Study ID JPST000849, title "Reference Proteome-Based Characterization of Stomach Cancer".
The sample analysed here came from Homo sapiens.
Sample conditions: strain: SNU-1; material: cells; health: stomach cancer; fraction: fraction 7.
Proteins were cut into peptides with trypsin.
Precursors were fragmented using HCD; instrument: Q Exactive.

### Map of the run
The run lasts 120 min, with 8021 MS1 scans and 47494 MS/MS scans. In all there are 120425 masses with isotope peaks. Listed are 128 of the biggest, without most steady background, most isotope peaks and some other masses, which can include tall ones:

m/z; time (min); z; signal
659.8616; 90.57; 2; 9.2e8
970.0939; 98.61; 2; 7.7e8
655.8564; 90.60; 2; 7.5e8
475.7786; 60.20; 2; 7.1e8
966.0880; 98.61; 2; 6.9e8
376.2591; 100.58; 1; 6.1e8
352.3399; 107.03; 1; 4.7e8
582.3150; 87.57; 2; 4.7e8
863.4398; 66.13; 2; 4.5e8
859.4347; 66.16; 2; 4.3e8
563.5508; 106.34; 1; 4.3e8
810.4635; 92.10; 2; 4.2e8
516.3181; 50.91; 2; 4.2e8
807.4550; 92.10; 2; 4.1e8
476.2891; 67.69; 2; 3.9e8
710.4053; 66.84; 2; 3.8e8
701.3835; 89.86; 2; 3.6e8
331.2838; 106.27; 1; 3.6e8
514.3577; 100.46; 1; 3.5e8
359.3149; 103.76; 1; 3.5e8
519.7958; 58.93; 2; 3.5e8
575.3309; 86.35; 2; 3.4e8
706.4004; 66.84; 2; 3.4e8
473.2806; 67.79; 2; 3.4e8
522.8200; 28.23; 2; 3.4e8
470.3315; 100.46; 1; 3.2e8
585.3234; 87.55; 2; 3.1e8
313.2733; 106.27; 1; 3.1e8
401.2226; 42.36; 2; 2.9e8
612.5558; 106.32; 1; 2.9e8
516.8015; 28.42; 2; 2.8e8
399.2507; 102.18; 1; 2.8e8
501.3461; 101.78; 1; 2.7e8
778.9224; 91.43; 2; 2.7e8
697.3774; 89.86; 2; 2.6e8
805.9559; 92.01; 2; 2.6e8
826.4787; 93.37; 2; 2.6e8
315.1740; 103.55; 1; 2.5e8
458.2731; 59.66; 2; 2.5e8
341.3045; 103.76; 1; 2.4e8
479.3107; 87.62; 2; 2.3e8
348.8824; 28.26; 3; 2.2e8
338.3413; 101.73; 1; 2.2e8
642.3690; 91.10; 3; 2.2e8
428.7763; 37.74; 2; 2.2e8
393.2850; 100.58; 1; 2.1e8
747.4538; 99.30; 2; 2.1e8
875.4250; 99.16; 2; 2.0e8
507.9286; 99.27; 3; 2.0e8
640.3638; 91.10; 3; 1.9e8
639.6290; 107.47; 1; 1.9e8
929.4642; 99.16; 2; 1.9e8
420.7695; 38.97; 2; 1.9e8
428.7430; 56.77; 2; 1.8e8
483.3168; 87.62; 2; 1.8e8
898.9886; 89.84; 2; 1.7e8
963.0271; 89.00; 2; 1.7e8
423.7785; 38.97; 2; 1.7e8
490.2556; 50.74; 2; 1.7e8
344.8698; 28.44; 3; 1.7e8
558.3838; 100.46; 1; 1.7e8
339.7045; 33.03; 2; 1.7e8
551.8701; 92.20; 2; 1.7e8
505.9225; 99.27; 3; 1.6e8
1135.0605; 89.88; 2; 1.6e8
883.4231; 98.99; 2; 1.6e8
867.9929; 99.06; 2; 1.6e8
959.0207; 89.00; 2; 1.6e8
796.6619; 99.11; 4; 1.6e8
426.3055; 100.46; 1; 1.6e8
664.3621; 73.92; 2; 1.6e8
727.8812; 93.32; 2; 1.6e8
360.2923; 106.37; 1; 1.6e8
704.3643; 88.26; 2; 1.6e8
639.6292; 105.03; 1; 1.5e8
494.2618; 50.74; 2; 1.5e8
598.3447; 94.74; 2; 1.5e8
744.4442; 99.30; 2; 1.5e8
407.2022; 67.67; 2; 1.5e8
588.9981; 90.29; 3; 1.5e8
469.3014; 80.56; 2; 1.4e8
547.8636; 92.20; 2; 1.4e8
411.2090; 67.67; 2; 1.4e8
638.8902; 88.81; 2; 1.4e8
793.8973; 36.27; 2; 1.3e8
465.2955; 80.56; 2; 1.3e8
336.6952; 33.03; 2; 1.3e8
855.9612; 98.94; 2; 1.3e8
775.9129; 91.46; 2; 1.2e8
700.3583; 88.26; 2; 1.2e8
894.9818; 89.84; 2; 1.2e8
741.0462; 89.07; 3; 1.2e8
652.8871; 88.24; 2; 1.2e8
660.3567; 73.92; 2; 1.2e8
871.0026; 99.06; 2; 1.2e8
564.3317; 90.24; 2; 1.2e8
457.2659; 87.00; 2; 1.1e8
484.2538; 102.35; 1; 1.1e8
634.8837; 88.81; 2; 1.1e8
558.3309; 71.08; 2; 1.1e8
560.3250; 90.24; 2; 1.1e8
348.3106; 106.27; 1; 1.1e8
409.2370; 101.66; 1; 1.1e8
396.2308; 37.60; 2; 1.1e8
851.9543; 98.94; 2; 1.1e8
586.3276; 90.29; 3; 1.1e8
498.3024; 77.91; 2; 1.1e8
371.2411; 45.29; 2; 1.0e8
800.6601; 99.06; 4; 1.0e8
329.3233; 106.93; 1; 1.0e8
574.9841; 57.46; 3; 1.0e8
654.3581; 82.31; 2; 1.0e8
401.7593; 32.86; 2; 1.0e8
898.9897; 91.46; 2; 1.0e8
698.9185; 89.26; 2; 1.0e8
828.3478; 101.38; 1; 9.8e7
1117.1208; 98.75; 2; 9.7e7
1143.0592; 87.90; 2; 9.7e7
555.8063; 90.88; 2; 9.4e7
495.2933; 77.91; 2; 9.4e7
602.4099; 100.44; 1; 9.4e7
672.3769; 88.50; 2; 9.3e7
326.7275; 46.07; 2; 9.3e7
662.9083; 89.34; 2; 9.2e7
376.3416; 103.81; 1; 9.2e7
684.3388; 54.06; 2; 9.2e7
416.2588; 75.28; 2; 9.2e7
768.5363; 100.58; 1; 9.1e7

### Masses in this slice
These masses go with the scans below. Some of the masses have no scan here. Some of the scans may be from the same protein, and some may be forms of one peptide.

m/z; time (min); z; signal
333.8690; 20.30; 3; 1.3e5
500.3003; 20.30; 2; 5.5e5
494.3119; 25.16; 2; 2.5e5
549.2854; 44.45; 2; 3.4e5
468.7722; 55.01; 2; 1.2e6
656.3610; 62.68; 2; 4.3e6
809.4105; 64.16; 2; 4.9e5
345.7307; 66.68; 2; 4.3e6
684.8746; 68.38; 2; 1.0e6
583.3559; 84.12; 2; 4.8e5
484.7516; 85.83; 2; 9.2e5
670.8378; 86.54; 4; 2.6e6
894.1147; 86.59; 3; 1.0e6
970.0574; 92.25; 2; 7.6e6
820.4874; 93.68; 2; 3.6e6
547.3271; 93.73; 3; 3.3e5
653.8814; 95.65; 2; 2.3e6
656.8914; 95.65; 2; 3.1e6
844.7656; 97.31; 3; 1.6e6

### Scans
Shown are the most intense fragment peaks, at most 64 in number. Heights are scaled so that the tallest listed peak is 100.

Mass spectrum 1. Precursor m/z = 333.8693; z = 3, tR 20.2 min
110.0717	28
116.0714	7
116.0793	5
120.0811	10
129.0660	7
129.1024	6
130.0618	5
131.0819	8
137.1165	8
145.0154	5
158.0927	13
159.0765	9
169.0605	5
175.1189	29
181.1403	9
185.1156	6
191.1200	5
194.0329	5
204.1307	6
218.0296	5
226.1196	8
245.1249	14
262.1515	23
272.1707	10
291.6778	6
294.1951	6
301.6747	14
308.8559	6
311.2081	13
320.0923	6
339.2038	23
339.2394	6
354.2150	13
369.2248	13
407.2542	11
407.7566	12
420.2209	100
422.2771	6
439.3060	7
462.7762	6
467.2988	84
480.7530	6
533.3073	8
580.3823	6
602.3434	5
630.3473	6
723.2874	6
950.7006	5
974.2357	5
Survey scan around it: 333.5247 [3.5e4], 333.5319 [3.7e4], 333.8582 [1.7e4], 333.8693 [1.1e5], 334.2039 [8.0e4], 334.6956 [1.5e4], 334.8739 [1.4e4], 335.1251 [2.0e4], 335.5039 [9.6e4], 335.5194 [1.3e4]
Top hit: KPAGLISASR, 0.99
Annotation: [(129.0660, "int. AG"), (131.0819, "int. SA-CO"), (158.0927, "y1-NH3"), (159.0765, "int. SA"), (175.1189, "y1"), (226.1196, "int. PAG"), (245.1249, "y2-NH3"), (262.1515, "y2"), (339.2038, "int. PAGL"), (354.2150, "b4"), (420.2209, "y4"), (439.3060, "a5"), (467.2988, "b5"), (533.3073, "y5"), (580.3823, "b6")]

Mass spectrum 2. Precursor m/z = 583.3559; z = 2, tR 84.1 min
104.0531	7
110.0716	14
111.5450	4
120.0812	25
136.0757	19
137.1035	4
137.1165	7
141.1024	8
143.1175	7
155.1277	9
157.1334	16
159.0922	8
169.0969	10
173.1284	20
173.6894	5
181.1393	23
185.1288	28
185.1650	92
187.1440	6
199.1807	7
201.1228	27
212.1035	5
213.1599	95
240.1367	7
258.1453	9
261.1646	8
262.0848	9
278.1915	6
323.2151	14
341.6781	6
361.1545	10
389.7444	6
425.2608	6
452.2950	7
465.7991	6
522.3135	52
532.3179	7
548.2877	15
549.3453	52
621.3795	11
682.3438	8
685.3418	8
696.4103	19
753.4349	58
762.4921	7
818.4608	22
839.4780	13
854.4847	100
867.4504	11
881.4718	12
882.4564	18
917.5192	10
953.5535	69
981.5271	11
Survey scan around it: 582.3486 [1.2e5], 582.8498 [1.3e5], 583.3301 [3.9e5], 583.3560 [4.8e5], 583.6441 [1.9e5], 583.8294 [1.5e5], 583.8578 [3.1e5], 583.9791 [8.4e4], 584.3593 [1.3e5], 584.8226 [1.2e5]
Top hit: VLVTGFPASLR(+6), 0.99
Annotation: [(120.0812, "F immonium"), (141.1024, "int. PA-CO"), (169.0969, "int. PA"), (173.1284, "int. VT-CO"), (181.1393, "y1"), (185.1650, "a2"), (201.1228, "int. VT"), (213.1599, "b2"), (240.1367, "int. VTG-H2O"), (258.1453, "int. VTG"), (452.2950, "y4"), (532.3179, "y5-NH3"), (549.3453, "y5"), (696.4103, "y6"), (753.4349, "y7"), (854.4847, "y8"), (953.5535, "y9")]

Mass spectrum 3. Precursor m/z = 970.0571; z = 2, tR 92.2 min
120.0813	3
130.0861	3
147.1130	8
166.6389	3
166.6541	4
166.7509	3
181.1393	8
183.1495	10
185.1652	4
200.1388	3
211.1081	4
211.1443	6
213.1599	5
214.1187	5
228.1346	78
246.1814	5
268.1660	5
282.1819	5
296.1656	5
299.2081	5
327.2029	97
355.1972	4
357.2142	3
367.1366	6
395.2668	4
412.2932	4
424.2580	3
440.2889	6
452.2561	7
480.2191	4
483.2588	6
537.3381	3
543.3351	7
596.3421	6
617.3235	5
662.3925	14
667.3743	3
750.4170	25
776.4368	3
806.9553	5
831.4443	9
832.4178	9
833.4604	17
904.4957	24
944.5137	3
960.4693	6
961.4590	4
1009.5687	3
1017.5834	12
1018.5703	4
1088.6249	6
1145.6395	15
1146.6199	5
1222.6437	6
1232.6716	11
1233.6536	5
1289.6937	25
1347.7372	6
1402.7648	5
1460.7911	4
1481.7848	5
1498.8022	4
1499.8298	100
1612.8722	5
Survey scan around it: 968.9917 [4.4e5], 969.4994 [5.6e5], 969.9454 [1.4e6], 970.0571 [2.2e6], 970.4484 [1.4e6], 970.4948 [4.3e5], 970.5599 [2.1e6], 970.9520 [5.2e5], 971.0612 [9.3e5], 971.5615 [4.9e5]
Top hit: INVLPLGSGAIAGNPLGVDR(+6), 0.99
Annotation: [(181.1393, "y1"), (183.1495, "int. LP-CO"), (185.1652, "int. VL-CO"), (200.1388, "a2"), (211.1081, "b2-NH3"), (211.1443, "int. LP"), (213.1599, "int. VL"), (214.1187, "int. NV"), (228.1346, "b2"), (268.1660, "int. PLG"), (296.1656, "y2"), (299.2081, "a3"), (327.2029, "b3"), (355.1972, "int. PLGS"), (412.2932, "a4"), (424.2580, "int. NVLP"), (440.2889, "b4"), (452.2561, "y4"), (483.2588, "int. PLGSGA"), (537.3381, "b5"), (662.3925, "y6"), (750.4170, "y16++"), (776.4368, "y7"), (806.9553, "y17++"), (833.4604, "y8"), (904.4957, "y9"), (1017.5834, "y10"), (1088.6249, "y11"), (1145.6395, "y12"), (1232.6716, "y13"), (1289.6937, "y14"), (1402.7648, "y15"), (1499.8298, "y16")]

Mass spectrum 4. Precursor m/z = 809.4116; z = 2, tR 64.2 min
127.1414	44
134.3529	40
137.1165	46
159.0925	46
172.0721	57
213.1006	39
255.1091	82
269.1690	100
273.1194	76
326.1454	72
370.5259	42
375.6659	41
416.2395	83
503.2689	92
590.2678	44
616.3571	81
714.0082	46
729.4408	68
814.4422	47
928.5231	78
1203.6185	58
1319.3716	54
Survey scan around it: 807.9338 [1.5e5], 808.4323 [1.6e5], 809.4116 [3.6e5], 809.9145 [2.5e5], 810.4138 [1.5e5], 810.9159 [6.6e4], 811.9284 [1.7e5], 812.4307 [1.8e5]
Top hit: GNTAAQM(ox)AQILSFNK(+8), 0.99
Annotation: [(137.1165, "y1-H2O"), (172.0721, "b2"), (255.1091, "b3-H2O"), (269.1690, "y2"), (273.1194, "b3"), (326.1454, "b4-H2O"), (416.2395, "y3"), (503.2689, "y4"), (616.3571, "y5"), (729.4408, "y6"), (928.5231, "y8"), (1203.6185, "y10")]

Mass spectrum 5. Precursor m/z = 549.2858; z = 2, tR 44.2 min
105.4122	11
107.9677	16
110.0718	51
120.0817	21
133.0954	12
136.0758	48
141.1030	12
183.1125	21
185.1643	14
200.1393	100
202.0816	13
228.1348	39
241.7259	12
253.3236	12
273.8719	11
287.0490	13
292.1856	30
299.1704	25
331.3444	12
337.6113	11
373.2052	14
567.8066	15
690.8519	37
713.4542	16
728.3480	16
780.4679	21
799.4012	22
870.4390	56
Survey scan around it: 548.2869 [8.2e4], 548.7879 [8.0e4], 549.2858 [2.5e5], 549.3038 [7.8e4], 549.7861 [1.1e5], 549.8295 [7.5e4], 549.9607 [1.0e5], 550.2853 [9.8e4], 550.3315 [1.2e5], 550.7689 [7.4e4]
Top hit: NLAASWYHK(+8), 0.98
Annotation: [(110.0718, "H immonium"), (136.0758, "Y immonium"), (200.1393, "a2"), (228.1348, "b2"), (292.1856, "y2"), (299.1704, "b3"), (728.3480, "y5"), (799.4012, "y6"), (870.4390, "y7")]

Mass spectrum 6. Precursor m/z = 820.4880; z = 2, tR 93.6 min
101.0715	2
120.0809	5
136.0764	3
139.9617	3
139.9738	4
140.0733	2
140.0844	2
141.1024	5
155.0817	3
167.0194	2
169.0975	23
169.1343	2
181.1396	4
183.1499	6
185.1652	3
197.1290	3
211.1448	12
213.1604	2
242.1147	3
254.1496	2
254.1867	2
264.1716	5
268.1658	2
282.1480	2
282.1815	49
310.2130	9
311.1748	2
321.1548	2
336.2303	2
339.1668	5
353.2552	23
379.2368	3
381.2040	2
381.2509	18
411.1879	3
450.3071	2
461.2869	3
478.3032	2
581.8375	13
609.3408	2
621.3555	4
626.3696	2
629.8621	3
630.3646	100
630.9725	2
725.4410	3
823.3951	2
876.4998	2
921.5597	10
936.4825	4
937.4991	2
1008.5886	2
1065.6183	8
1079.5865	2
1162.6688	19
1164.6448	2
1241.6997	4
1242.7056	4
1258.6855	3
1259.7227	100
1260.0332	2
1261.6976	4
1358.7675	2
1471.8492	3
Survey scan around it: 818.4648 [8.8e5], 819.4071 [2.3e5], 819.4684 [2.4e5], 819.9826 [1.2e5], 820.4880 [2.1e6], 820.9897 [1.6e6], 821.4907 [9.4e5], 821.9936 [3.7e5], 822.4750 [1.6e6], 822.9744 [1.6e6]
Top hit: APLVPPGSPVVNALFR(+6), 0.99
Annotation: [(120.0809, "F immonium"), (141.1024, "a2"), (155.0817, "int. PG"), (169.0975, "b2"), (169.1343, "int. VP-CO"), (181.1396, "y1"), (183.1499, "int. PL-CO"), (185.1652, "int. LV-CO"), (197.1290, "int. VP"), (211.1448, "int. PL"), (213.1604, "int. LV"), (242.1147, "int. PGS"), (254.1867, "a3"), (264.1716, "b3-H2O"), (282.1815, "b3"), (310.2130, "int. PLV"), (339.1668, "int. PPGS"), (353.2552, "a4"), (381.2509, "b4"), (450.3071, "a5"), (461.2869, "y8++"), (478.3032, "b5"), (581.8375, "y11++"), (609.3408, "y5-NH3"), (621.3555, "y12-H2O++"), (626.3696, "y5"), (630.3646, "y12++"), (725.4410, "y6"), (921.5597, "y8"), (1008.5886, "y9"), (1065.6183, "y10"), (1162.6688, "y11"), (1242.7056, "y12-NH3"), (1259.7227, "y12")]

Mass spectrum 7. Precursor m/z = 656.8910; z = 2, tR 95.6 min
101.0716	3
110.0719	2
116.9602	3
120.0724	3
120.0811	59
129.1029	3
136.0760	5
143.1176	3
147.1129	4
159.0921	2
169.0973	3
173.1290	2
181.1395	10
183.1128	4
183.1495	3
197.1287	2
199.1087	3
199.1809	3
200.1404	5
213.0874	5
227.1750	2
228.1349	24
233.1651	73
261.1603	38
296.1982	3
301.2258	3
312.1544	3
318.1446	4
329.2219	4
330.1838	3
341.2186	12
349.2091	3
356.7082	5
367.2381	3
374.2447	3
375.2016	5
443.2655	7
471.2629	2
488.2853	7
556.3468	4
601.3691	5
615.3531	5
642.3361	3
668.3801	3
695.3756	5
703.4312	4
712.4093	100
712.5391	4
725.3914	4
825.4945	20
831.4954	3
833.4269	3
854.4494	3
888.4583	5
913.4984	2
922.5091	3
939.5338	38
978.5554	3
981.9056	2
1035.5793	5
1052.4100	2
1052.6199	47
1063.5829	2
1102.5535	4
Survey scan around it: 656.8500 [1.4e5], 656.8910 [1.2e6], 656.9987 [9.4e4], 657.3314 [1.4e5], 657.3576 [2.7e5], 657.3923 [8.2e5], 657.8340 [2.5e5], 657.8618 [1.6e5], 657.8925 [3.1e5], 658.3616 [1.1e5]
Top hit: FILNLPTFSVR(+6), 0.99
Annotation: [(120.0811, "F immonium"), (181.1395, "y1"), (199.1087, "int. PT"), (199.1809, "int. IL-CO"), (200.1404, "int. LN-CO"), (227.1750, "int. IL"), (228.1349, "int. LN"), (233.1651, "a2"), (261.1603, "b2"), (341.2186, "int. ILN"), (356.7082, "y6++"), (367.2381, "y3"), (374.2447, "b3"), (471.2629, "b4-NH3"), (488.2853, "b4"), (601.3691, "b5"), (615.3531, "y5"), (695.3756, "y6-NH3"), (712.4093, "y6"), (825.4945, "y7"), (922.5091, "y8-NH3"), (939.5338, "y8"), (1052.6199, "y9")]

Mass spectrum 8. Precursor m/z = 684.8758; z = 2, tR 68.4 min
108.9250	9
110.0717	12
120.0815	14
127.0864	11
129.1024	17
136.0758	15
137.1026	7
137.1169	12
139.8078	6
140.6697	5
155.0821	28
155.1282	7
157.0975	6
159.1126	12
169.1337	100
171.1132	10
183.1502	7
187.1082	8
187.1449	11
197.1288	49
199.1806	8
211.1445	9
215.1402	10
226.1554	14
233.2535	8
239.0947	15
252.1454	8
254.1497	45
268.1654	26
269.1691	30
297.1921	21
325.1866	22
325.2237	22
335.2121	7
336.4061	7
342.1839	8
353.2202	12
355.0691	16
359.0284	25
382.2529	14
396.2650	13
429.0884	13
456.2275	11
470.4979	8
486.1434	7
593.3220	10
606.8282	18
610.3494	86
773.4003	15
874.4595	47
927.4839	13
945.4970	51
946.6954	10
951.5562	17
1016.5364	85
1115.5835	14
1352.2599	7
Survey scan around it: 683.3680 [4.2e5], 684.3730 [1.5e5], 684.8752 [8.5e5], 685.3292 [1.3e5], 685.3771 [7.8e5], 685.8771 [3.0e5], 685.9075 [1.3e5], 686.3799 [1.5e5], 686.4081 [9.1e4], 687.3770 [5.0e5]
Top hit: VGPVAATYPMLNK(+8), 0.99
Annotation: [(127.0864, "int. GP-CO"), (129.1024, "a2"), (136.0758, "Y immonium"), (137.1169, "y1-H2O"), (155.0821, "int. GP"), (155.1282, "y1"), (157.0975, "b2"), (169.1337, "int. PV-CO"), (171.1132, "int. VA"), (197.1288, "int. PV"), (226.1554, "a3"), (252.1454, "y2-NH3"), (254.1497, "b3"), (268.1654, "int. PVA"), (269.1691, "y2"), (325.1866, "int. GPVA"), (325.2237, "a4"), (335.2121, "b4-H2O"), (342.1839, "int. PML"), (353.2202, "b4"), (382.2529, "y3"), (456.2275, "int. PMLN"), (593.3220, "y5-NH3"), (606.8282, "y11++"), (610.3494, "y5"), (773.4003, "y6"), (874.4595, "y7"), (927.4839, "y8-H2O"), (945.4970, "y8"), (1016.5364, "y9"), (1115.5835, "y10")]

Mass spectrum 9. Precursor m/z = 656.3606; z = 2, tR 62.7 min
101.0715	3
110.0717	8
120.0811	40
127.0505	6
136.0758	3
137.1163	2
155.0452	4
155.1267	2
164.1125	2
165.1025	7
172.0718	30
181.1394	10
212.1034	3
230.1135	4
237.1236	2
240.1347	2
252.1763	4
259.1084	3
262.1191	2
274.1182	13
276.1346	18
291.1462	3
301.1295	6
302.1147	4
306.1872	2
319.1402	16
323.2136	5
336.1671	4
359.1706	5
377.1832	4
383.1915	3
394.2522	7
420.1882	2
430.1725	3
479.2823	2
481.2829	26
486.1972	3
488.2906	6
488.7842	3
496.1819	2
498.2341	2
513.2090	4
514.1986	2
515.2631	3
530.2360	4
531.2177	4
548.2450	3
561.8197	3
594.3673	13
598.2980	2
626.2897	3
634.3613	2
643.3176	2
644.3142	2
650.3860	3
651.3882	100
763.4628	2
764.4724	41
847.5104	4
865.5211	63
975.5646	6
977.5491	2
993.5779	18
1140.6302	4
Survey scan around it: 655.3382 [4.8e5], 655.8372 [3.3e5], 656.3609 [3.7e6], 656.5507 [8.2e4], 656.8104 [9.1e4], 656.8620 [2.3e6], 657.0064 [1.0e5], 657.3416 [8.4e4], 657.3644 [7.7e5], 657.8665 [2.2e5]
Top hit: GNFQTIGLSAAAR(+6), 0.99
Annotation: [(101.0715, "Q immonium"), (120.0811, "F immonium"), (155.0452, "b2-NH3"), (164.1125, "y1-NH3"), (172.0718, "b2"), (181.1394, "y1"), (212.1034, "int. QT-H2O"), (230.1135, "int. QT"), (252.1763, "y2"), (262.1191, "int. NF"), (276.1346, "int. FQ"), (291.1462, "a3"), (301.1295, "b3-H2O"), (302.1147, "b3-NH3"), (306.1872, "y3-NH3"), (319.1402, "b3"), (323.2136, "y3"), (359.1706, "int. FQT-H2O"), (377.1832, "int. FQT"), (394.2522, "y4"), (430.1725, "b4-NH3"), (481.2829, "y5"), (488.2906, "y10-H2O++"), (488.7842, "y10-NH3++"), (530.2360, "b5-H2O"), (531.2177, "b5-NH3"), (548.2450, "b5"), (561.8197, "y11-H2O++"), (594.3673, "y6"), (634.3613, "y7-NH3"), (643.3176, "b6-H2O"), (651.3882, "y7"), (764.4724, "y8"), (847.5104, "y9-H2O"), (865.5211, "y9"), (975.5646, "y10-H2O"), (993.5779, "y10")]

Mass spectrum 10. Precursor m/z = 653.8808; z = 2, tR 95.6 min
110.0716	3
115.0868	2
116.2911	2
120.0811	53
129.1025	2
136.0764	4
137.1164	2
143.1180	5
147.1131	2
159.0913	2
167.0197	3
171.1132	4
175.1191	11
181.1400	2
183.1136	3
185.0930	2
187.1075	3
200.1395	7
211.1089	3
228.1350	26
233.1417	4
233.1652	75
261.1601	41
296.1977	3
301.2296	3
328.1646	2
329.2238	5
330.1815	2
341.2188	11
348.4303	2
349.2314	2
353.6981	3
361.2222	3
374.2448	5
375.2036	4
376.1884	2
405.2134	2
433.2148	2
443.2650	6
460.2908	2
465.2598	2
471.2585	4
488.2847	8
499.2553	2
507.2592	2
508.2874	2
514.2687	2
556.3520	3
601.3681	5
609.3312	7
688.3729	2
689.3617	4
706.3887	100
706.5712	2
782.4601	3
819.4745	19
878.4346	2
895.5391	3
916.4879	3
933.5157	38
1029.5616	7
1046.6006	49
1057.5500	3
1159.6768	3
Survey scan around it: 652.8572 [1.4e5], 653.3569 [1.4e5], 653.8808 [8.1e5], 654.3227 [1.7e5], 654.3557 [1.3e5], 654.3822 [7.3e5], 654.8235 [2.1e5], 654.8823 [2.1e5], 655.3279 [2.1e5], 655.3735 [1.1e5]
Against scan 7, this peptide measures about 6.02 Da lighter. Shared peaks include that scan's b2, b3, b4 and b5. Shifted by that mass, divided by the ion's charge: scan 7's y1 to 175.1191, y3 to 361.2222, y5 to 609.3312, y6 to 706.3887, y6++ to 353.6981.
Top hit: FILNLPTFSVR, 0.99
Annotation: [(120.0811, "F immonium"), (175.1191, "y1"), (187.1075, "int. SV"), (200.1395, "int. LN-CO"), (228.1350, "int. LN"), (233.1652, "a2"), (261.1601, "b2"), (341.2188, "int. ILN"), (353.6981, "y6++"), (361.2222, "y3"), (374.2448, "b3"), (460.2908, "a4"), (471.2585, "b4-NH3"), (488.2847, "b4"), (508.2874, "y4"), (601.3681, "b5"), (609.3312, "y5"), (688.3729, "y6-H2O"), (689.3617, "y6-NH3"), (706.3887, "y6"), (819.4745, "y7"), (916.4879, "y8-NH3"), (933.5157, "y8"), (1029.5616, "y9-NH3"), (1046.6006, "y9"), (1159.6768, "y10")]

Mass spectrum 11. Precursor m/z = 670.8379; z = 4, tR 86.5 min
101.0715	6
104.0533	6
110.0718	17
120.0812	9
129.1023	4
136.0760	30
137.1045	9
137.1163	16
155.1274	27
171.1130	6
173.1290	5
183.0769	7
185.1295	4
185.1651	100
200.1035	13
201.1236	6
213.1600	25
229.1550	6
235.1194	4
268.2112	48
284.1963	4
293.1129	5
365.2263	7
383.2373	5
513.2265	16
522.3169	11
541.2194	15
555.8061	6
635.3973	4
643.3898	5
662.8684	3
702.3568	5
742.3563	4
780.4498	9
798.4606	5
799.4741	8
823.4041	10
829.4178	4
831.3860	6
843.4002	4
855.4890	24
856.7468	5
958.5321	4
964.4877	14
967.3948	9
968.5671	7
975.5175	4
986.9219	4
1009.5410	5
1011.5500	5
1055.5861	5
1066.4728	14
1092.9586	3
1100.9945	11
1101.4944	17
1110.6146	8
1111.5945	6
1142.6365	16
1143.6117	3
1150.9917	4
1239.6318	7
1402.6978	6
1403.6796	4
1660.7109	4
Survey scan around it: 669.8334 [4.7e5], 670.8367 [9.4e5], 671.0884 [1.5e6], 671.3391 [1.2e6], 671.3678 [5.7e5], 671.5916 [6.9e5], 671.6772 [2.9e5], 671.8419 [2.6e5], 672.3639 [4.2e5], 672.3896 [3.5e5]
Top hit: LVSGMQHPGSAGGVYETTQHFIDIK(+8), 0.90
Annotation: [(101.0715, "Q immonium"), (104.0533, "M immonium"), (110.0718, "H immonium"), (120.0812, "F immonium"), (136.0760, "Y immonium"), (137.1163, "y1-H2O"), (155.1274, "y1"), (185.1651, "a2"), (213.1600, "b2"), (235.1194, "int. HP"), (268.2112, "y2"), (293.1129, "int. YE"), (365.2263, "y3-H2O"), (383.2373, "y3"), (555.8061, "y9++"), (643.3898, "y5"), (780.4498, "y6"), (823.4041, "y23+++"), (964.4877, "y18++"), (1110.6146, "y9"), (1239.6318, "y10"), (1402.6978, "y11")]

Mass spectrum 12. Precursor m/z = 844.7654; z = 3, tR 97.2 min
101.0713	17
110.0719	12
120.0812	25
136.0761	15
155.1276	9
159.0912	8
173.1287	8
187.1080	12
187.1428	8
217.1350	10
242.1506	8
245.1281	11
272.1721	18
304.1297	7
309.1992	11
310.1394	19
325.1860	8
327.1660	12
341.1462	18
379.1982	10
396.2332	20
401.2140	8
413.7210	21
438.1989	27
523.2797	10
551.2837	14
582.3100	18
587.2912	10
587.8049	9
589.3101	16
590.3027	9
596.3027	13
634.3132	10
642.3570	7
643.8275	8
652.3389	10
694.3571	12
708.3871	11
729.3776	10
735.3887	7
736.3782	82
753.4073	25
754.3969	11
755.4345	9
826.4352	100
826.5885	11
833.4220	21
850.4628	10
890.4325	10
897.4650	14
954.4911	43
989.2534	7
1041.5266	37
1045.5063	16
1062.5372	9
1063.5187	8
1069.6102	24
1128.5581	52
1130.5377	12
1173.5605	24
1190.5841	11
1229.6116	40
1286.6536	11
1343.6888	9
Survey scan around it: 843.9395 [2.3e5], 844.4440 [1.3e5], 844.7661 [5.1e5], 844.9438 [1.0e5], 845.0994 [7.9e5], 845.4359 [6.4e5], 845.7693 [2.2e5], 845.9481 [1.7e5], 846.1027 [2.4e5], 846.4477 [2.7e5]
Top hit: QLLHNFPPDQLTSSGAPFWSGPK(+8), 0.99
Annotation: [(101.0713, "a1"), (110.0719, "H immonium"), (120.0812, "F immonium"), (155.1276, "y1"), (159.0912, "W immonium"), (217.1350, "int. FP-CO"), (242.1506, "b2"), (245.1281, "int. FP"), (309.1992, "y3"), (310.1394, "int. PPD"), (341.1462, "int. PDQ"), (396.2332, "y4"), (413.7210, "y7++"), (438.1989, "int. PPDQ"), (551.2837, "int. PPDQL"), (582.3100, "y5"), (587.2912, "b10-NH3++"), (589.3101, "b5-NH3"), (643.8275, "b11-NH3++"), (652.3389, "b11++"), (694.3571, "b12-NH3++"), (729.3776, "y6"), (735.3887, "b6-H2O"), (736.3782, "b6-NH3"), (753.4073, "b6"), (826.4352, "y7"), (833.4220, "b7-NH3"), (850.4628, "b7"), (890.4325, "y17++"), (897.4650, "y8"), (954.4911, "y9"), (1041.5266, "y10"), (1045.5063, "b9-NH3"), (1062.5372, "b9"), (1128.5581, "y11"), (1173.5605, "b10-NH3"), (1190.5841, "b10"), (1229.6116, "y12"), (1286.6536, "b11-NH3")]

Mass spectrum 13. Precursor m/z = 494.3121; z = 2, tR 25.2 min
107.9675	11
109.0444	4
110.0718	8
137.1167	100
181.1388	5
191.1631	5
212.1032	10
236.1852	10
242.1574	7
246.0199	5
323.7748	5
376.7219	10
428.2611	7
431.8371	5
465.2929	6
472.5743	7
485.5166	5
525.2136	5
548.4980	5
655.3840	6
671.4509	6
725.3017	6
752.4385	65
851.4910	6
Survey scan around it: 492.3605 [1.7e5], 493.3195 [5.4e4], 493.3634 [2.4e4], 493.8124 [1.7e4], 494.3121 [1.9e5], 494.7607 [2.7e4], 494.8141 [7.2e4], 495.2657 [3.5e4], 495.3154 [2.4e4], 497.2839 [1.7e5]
Top hit: K(+8)VPNLSVSK(+8), 0.99
Annotation: [(137.1167, "y1-H2O"), (236.1852, "b2"), (242.1574, "y2"), (376.7219, "y7++"), (428.2611, "y4"), (655.3840, "y6"), (752.4385, "y7"), (851.4910, "y8")]

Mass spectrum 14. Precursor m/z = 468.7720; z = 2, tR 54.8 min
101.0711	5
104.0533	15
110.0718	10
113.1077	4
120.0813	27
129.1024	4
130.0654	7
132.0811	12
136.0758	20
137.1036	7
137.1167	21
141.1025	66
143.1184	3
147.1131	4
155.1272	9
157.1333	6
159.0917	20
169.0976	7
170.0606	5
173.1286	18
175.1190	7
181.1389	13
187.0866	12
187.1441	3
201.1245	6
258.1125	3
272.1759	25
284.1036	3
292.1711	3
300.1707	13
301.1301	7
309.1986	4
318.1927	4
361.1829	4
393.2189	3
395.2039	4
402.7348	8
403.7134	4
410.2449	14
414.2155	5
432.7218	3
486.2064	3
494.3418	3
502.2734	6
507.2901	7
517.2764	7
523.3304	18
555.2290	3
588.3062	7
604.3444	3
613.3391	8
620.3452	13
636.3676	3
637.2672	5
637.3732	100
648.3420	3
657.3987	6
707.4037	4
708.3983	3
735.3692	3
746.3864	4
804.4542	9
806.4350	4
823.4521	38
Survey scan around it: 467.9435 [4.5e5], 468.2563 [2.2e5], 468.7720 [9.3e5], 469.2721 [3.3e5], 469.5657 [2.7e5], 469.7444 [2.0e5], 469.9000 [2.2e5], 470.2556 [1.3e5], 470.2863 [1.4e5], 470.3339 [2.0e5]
Top hit: IWNLTQR(+6), 0.99
Annotation: [(101.0711, "Q immonium"), (159.0917, "W immonium"), (181.1389, "y1"), (272.1759, "a2"), (292.1711, "y2-NH3"), (300.1707, "b2"), (301.1301, "int. WN"), (309.1986, "y2"), (393.2189, "y3-NH3"), (403.7134, "y6-NH3++"), (410.2449, "y3"), (414.2155, "b3"), (523.3304, "y4"), (620.3452, "y5-NH3"), (637.3732, "y5"), (823.4521, "y6")]

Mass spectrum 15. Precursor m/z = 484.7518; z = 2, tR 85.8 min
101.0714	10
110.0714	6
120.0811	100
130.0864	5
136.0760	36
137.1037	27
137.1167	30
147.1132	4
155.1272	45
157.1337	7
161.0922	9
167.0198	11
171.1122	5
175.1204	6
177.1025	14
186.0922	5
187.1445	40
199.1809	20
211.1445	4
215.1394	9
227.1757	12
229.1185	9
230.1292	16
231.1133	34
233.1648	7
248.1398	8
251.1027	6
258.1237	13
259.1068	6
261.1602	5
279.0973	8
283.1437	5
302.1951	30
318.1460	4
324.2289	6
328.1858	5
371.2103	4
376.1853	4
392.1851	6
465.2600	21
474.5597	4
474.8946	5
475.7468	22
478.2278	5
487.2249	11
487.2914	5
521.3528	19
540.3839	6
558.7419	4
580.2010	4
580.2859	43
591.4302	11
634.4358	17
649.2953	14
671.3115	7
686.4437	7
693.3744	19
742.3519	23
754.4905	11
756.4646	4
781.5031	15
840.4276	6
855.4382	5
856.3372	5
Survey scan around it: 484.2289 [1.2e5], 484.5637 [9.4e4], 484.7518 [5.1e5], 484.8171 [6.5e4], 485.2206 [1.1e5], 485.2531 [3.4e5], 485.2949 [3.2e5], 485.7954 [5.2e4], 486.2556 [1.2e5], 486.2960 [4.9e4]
Top hit: QFLDYFK(+8), 0.99
Annotation: [(101.0714, "a1"), (120.0811, "F immonium"), (136.0760, "Y immonium"), (137.1167, "y1-H2O"), (155.1272, "y1"), (229.1185, "int. LD"), (233.1648, "int. FL-CO"), (248.1398, "a2"), (251.1027, "int. DY-CO"), (258.1237, "b2-H2O"), (259.1068, "b2-NH3"), (261.1602, "int. FL"), (279.0973, "int. DY"), (302.1951, "y2"), (371.2103, "b3-H2O"), (376.1853, "int. FLD"), (392.1851, "int. LDY"), (465.2600, "y3"), (475.7468, "parent-H2O++"), (487.2249, "b4-NH3"), (580.2859, "y4"), (649.2953, "b5-H2O"), (693.3744, "y5")]

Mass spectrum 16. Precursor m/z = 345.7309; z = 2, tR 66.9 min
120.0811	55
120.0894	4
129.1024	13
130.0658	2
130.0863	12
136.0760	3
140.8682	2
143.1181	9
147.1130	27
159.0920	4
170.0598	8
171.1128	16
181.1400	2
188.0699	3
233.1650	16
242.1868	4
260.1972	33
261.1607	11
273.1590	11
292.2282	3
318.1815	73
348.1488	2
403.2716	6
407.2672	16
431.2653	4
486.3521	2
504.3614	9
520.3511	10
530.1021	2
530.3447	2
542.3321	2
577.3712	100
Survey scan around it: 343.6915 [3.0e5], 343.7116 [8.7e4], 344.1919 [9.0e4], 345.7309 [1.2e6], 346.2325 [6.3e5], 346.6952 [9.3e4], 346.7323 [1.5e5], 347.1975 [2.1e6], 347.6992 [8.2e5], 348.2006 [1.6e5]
Top hit: no confident match

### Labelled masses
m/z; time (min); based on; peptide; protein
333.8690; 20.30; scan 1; KPAGLISASR; H1-6
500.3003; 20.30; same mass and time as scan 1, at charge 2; KPAGLISASR; H1-6
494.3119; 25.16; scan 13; K(+8)VPNLSVSK(+8); H1-6
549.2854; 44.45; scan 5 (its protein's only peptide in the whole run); NLAASWYHK(+8); VPS13C (rests on one peptide)
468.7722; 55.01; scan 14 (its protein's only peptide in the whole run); IWNLTQR(+6); DCAF13 (rests on one peptide)
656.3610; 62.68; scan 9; GNFQTIGLSAAAR(+6); ALPP (or a close relative)
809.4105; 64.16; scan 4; GNTAAQM(ox)AQILSFNK(+8); SERPINB6
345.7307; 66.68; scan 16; not assigned; -
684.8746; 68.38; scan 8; VGPVAATYPMLNK(+8); ISYNA1
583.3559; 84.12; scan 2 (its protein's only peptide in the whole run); VLVTGFPASLR(+6); IFI35 (rests on one peptide)
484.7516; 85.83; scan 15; QFLDYFK(+8); UBA1
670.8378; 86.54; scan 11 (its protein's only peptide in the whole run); LVSGMQHPGSAGGVYETTQHFIDIK(+8); LMAN1 (rests on one peptide)
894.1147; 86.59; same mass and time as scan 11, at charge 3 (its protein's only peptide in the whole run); LVSGMQHPGSAGGVYETTQHFIDIK(+8); LMAN1 (rests on one peptide)
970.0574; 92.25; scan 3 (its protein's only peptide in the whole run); INVLPLGSGAIAGNPLGVDR(+6); ASL (rests on one peptide)
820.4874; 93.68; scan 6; APLVPPGSPVVNALFR(+6); ISYNA1
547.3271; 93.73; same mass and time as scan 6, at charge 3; APLVPPGSPVVNALFR(+6); ISYNA1
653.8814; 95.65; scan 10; FILNLPTFSVR; PSMB2
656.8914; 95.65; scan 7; FILNLPTFSVR(+6); PSMB2
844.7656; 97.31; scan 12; QLLHNFPPDQLTSSGAPFWSGPK(+8); UBA1

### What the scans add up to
- Scans 1 and 13: 2 peptides of Histone H1t (H1-6, P22492). These scans cover residues 28-46 of its 207 residues.
- Scans 6 and 8: 2 peptides of Inositol-3-phosphate synthase 1 (ISYNA1, Q9NPH2). These scans cover residues 466-481 and 518-530 of its 558 residues.
- Scans 12 and 15: 2 peptides of Ubiquitin-like modifier-activating enzyme 1 (UBA1, P22314). These scans cover residues 724-746 and 974-980 of its 1058 residues.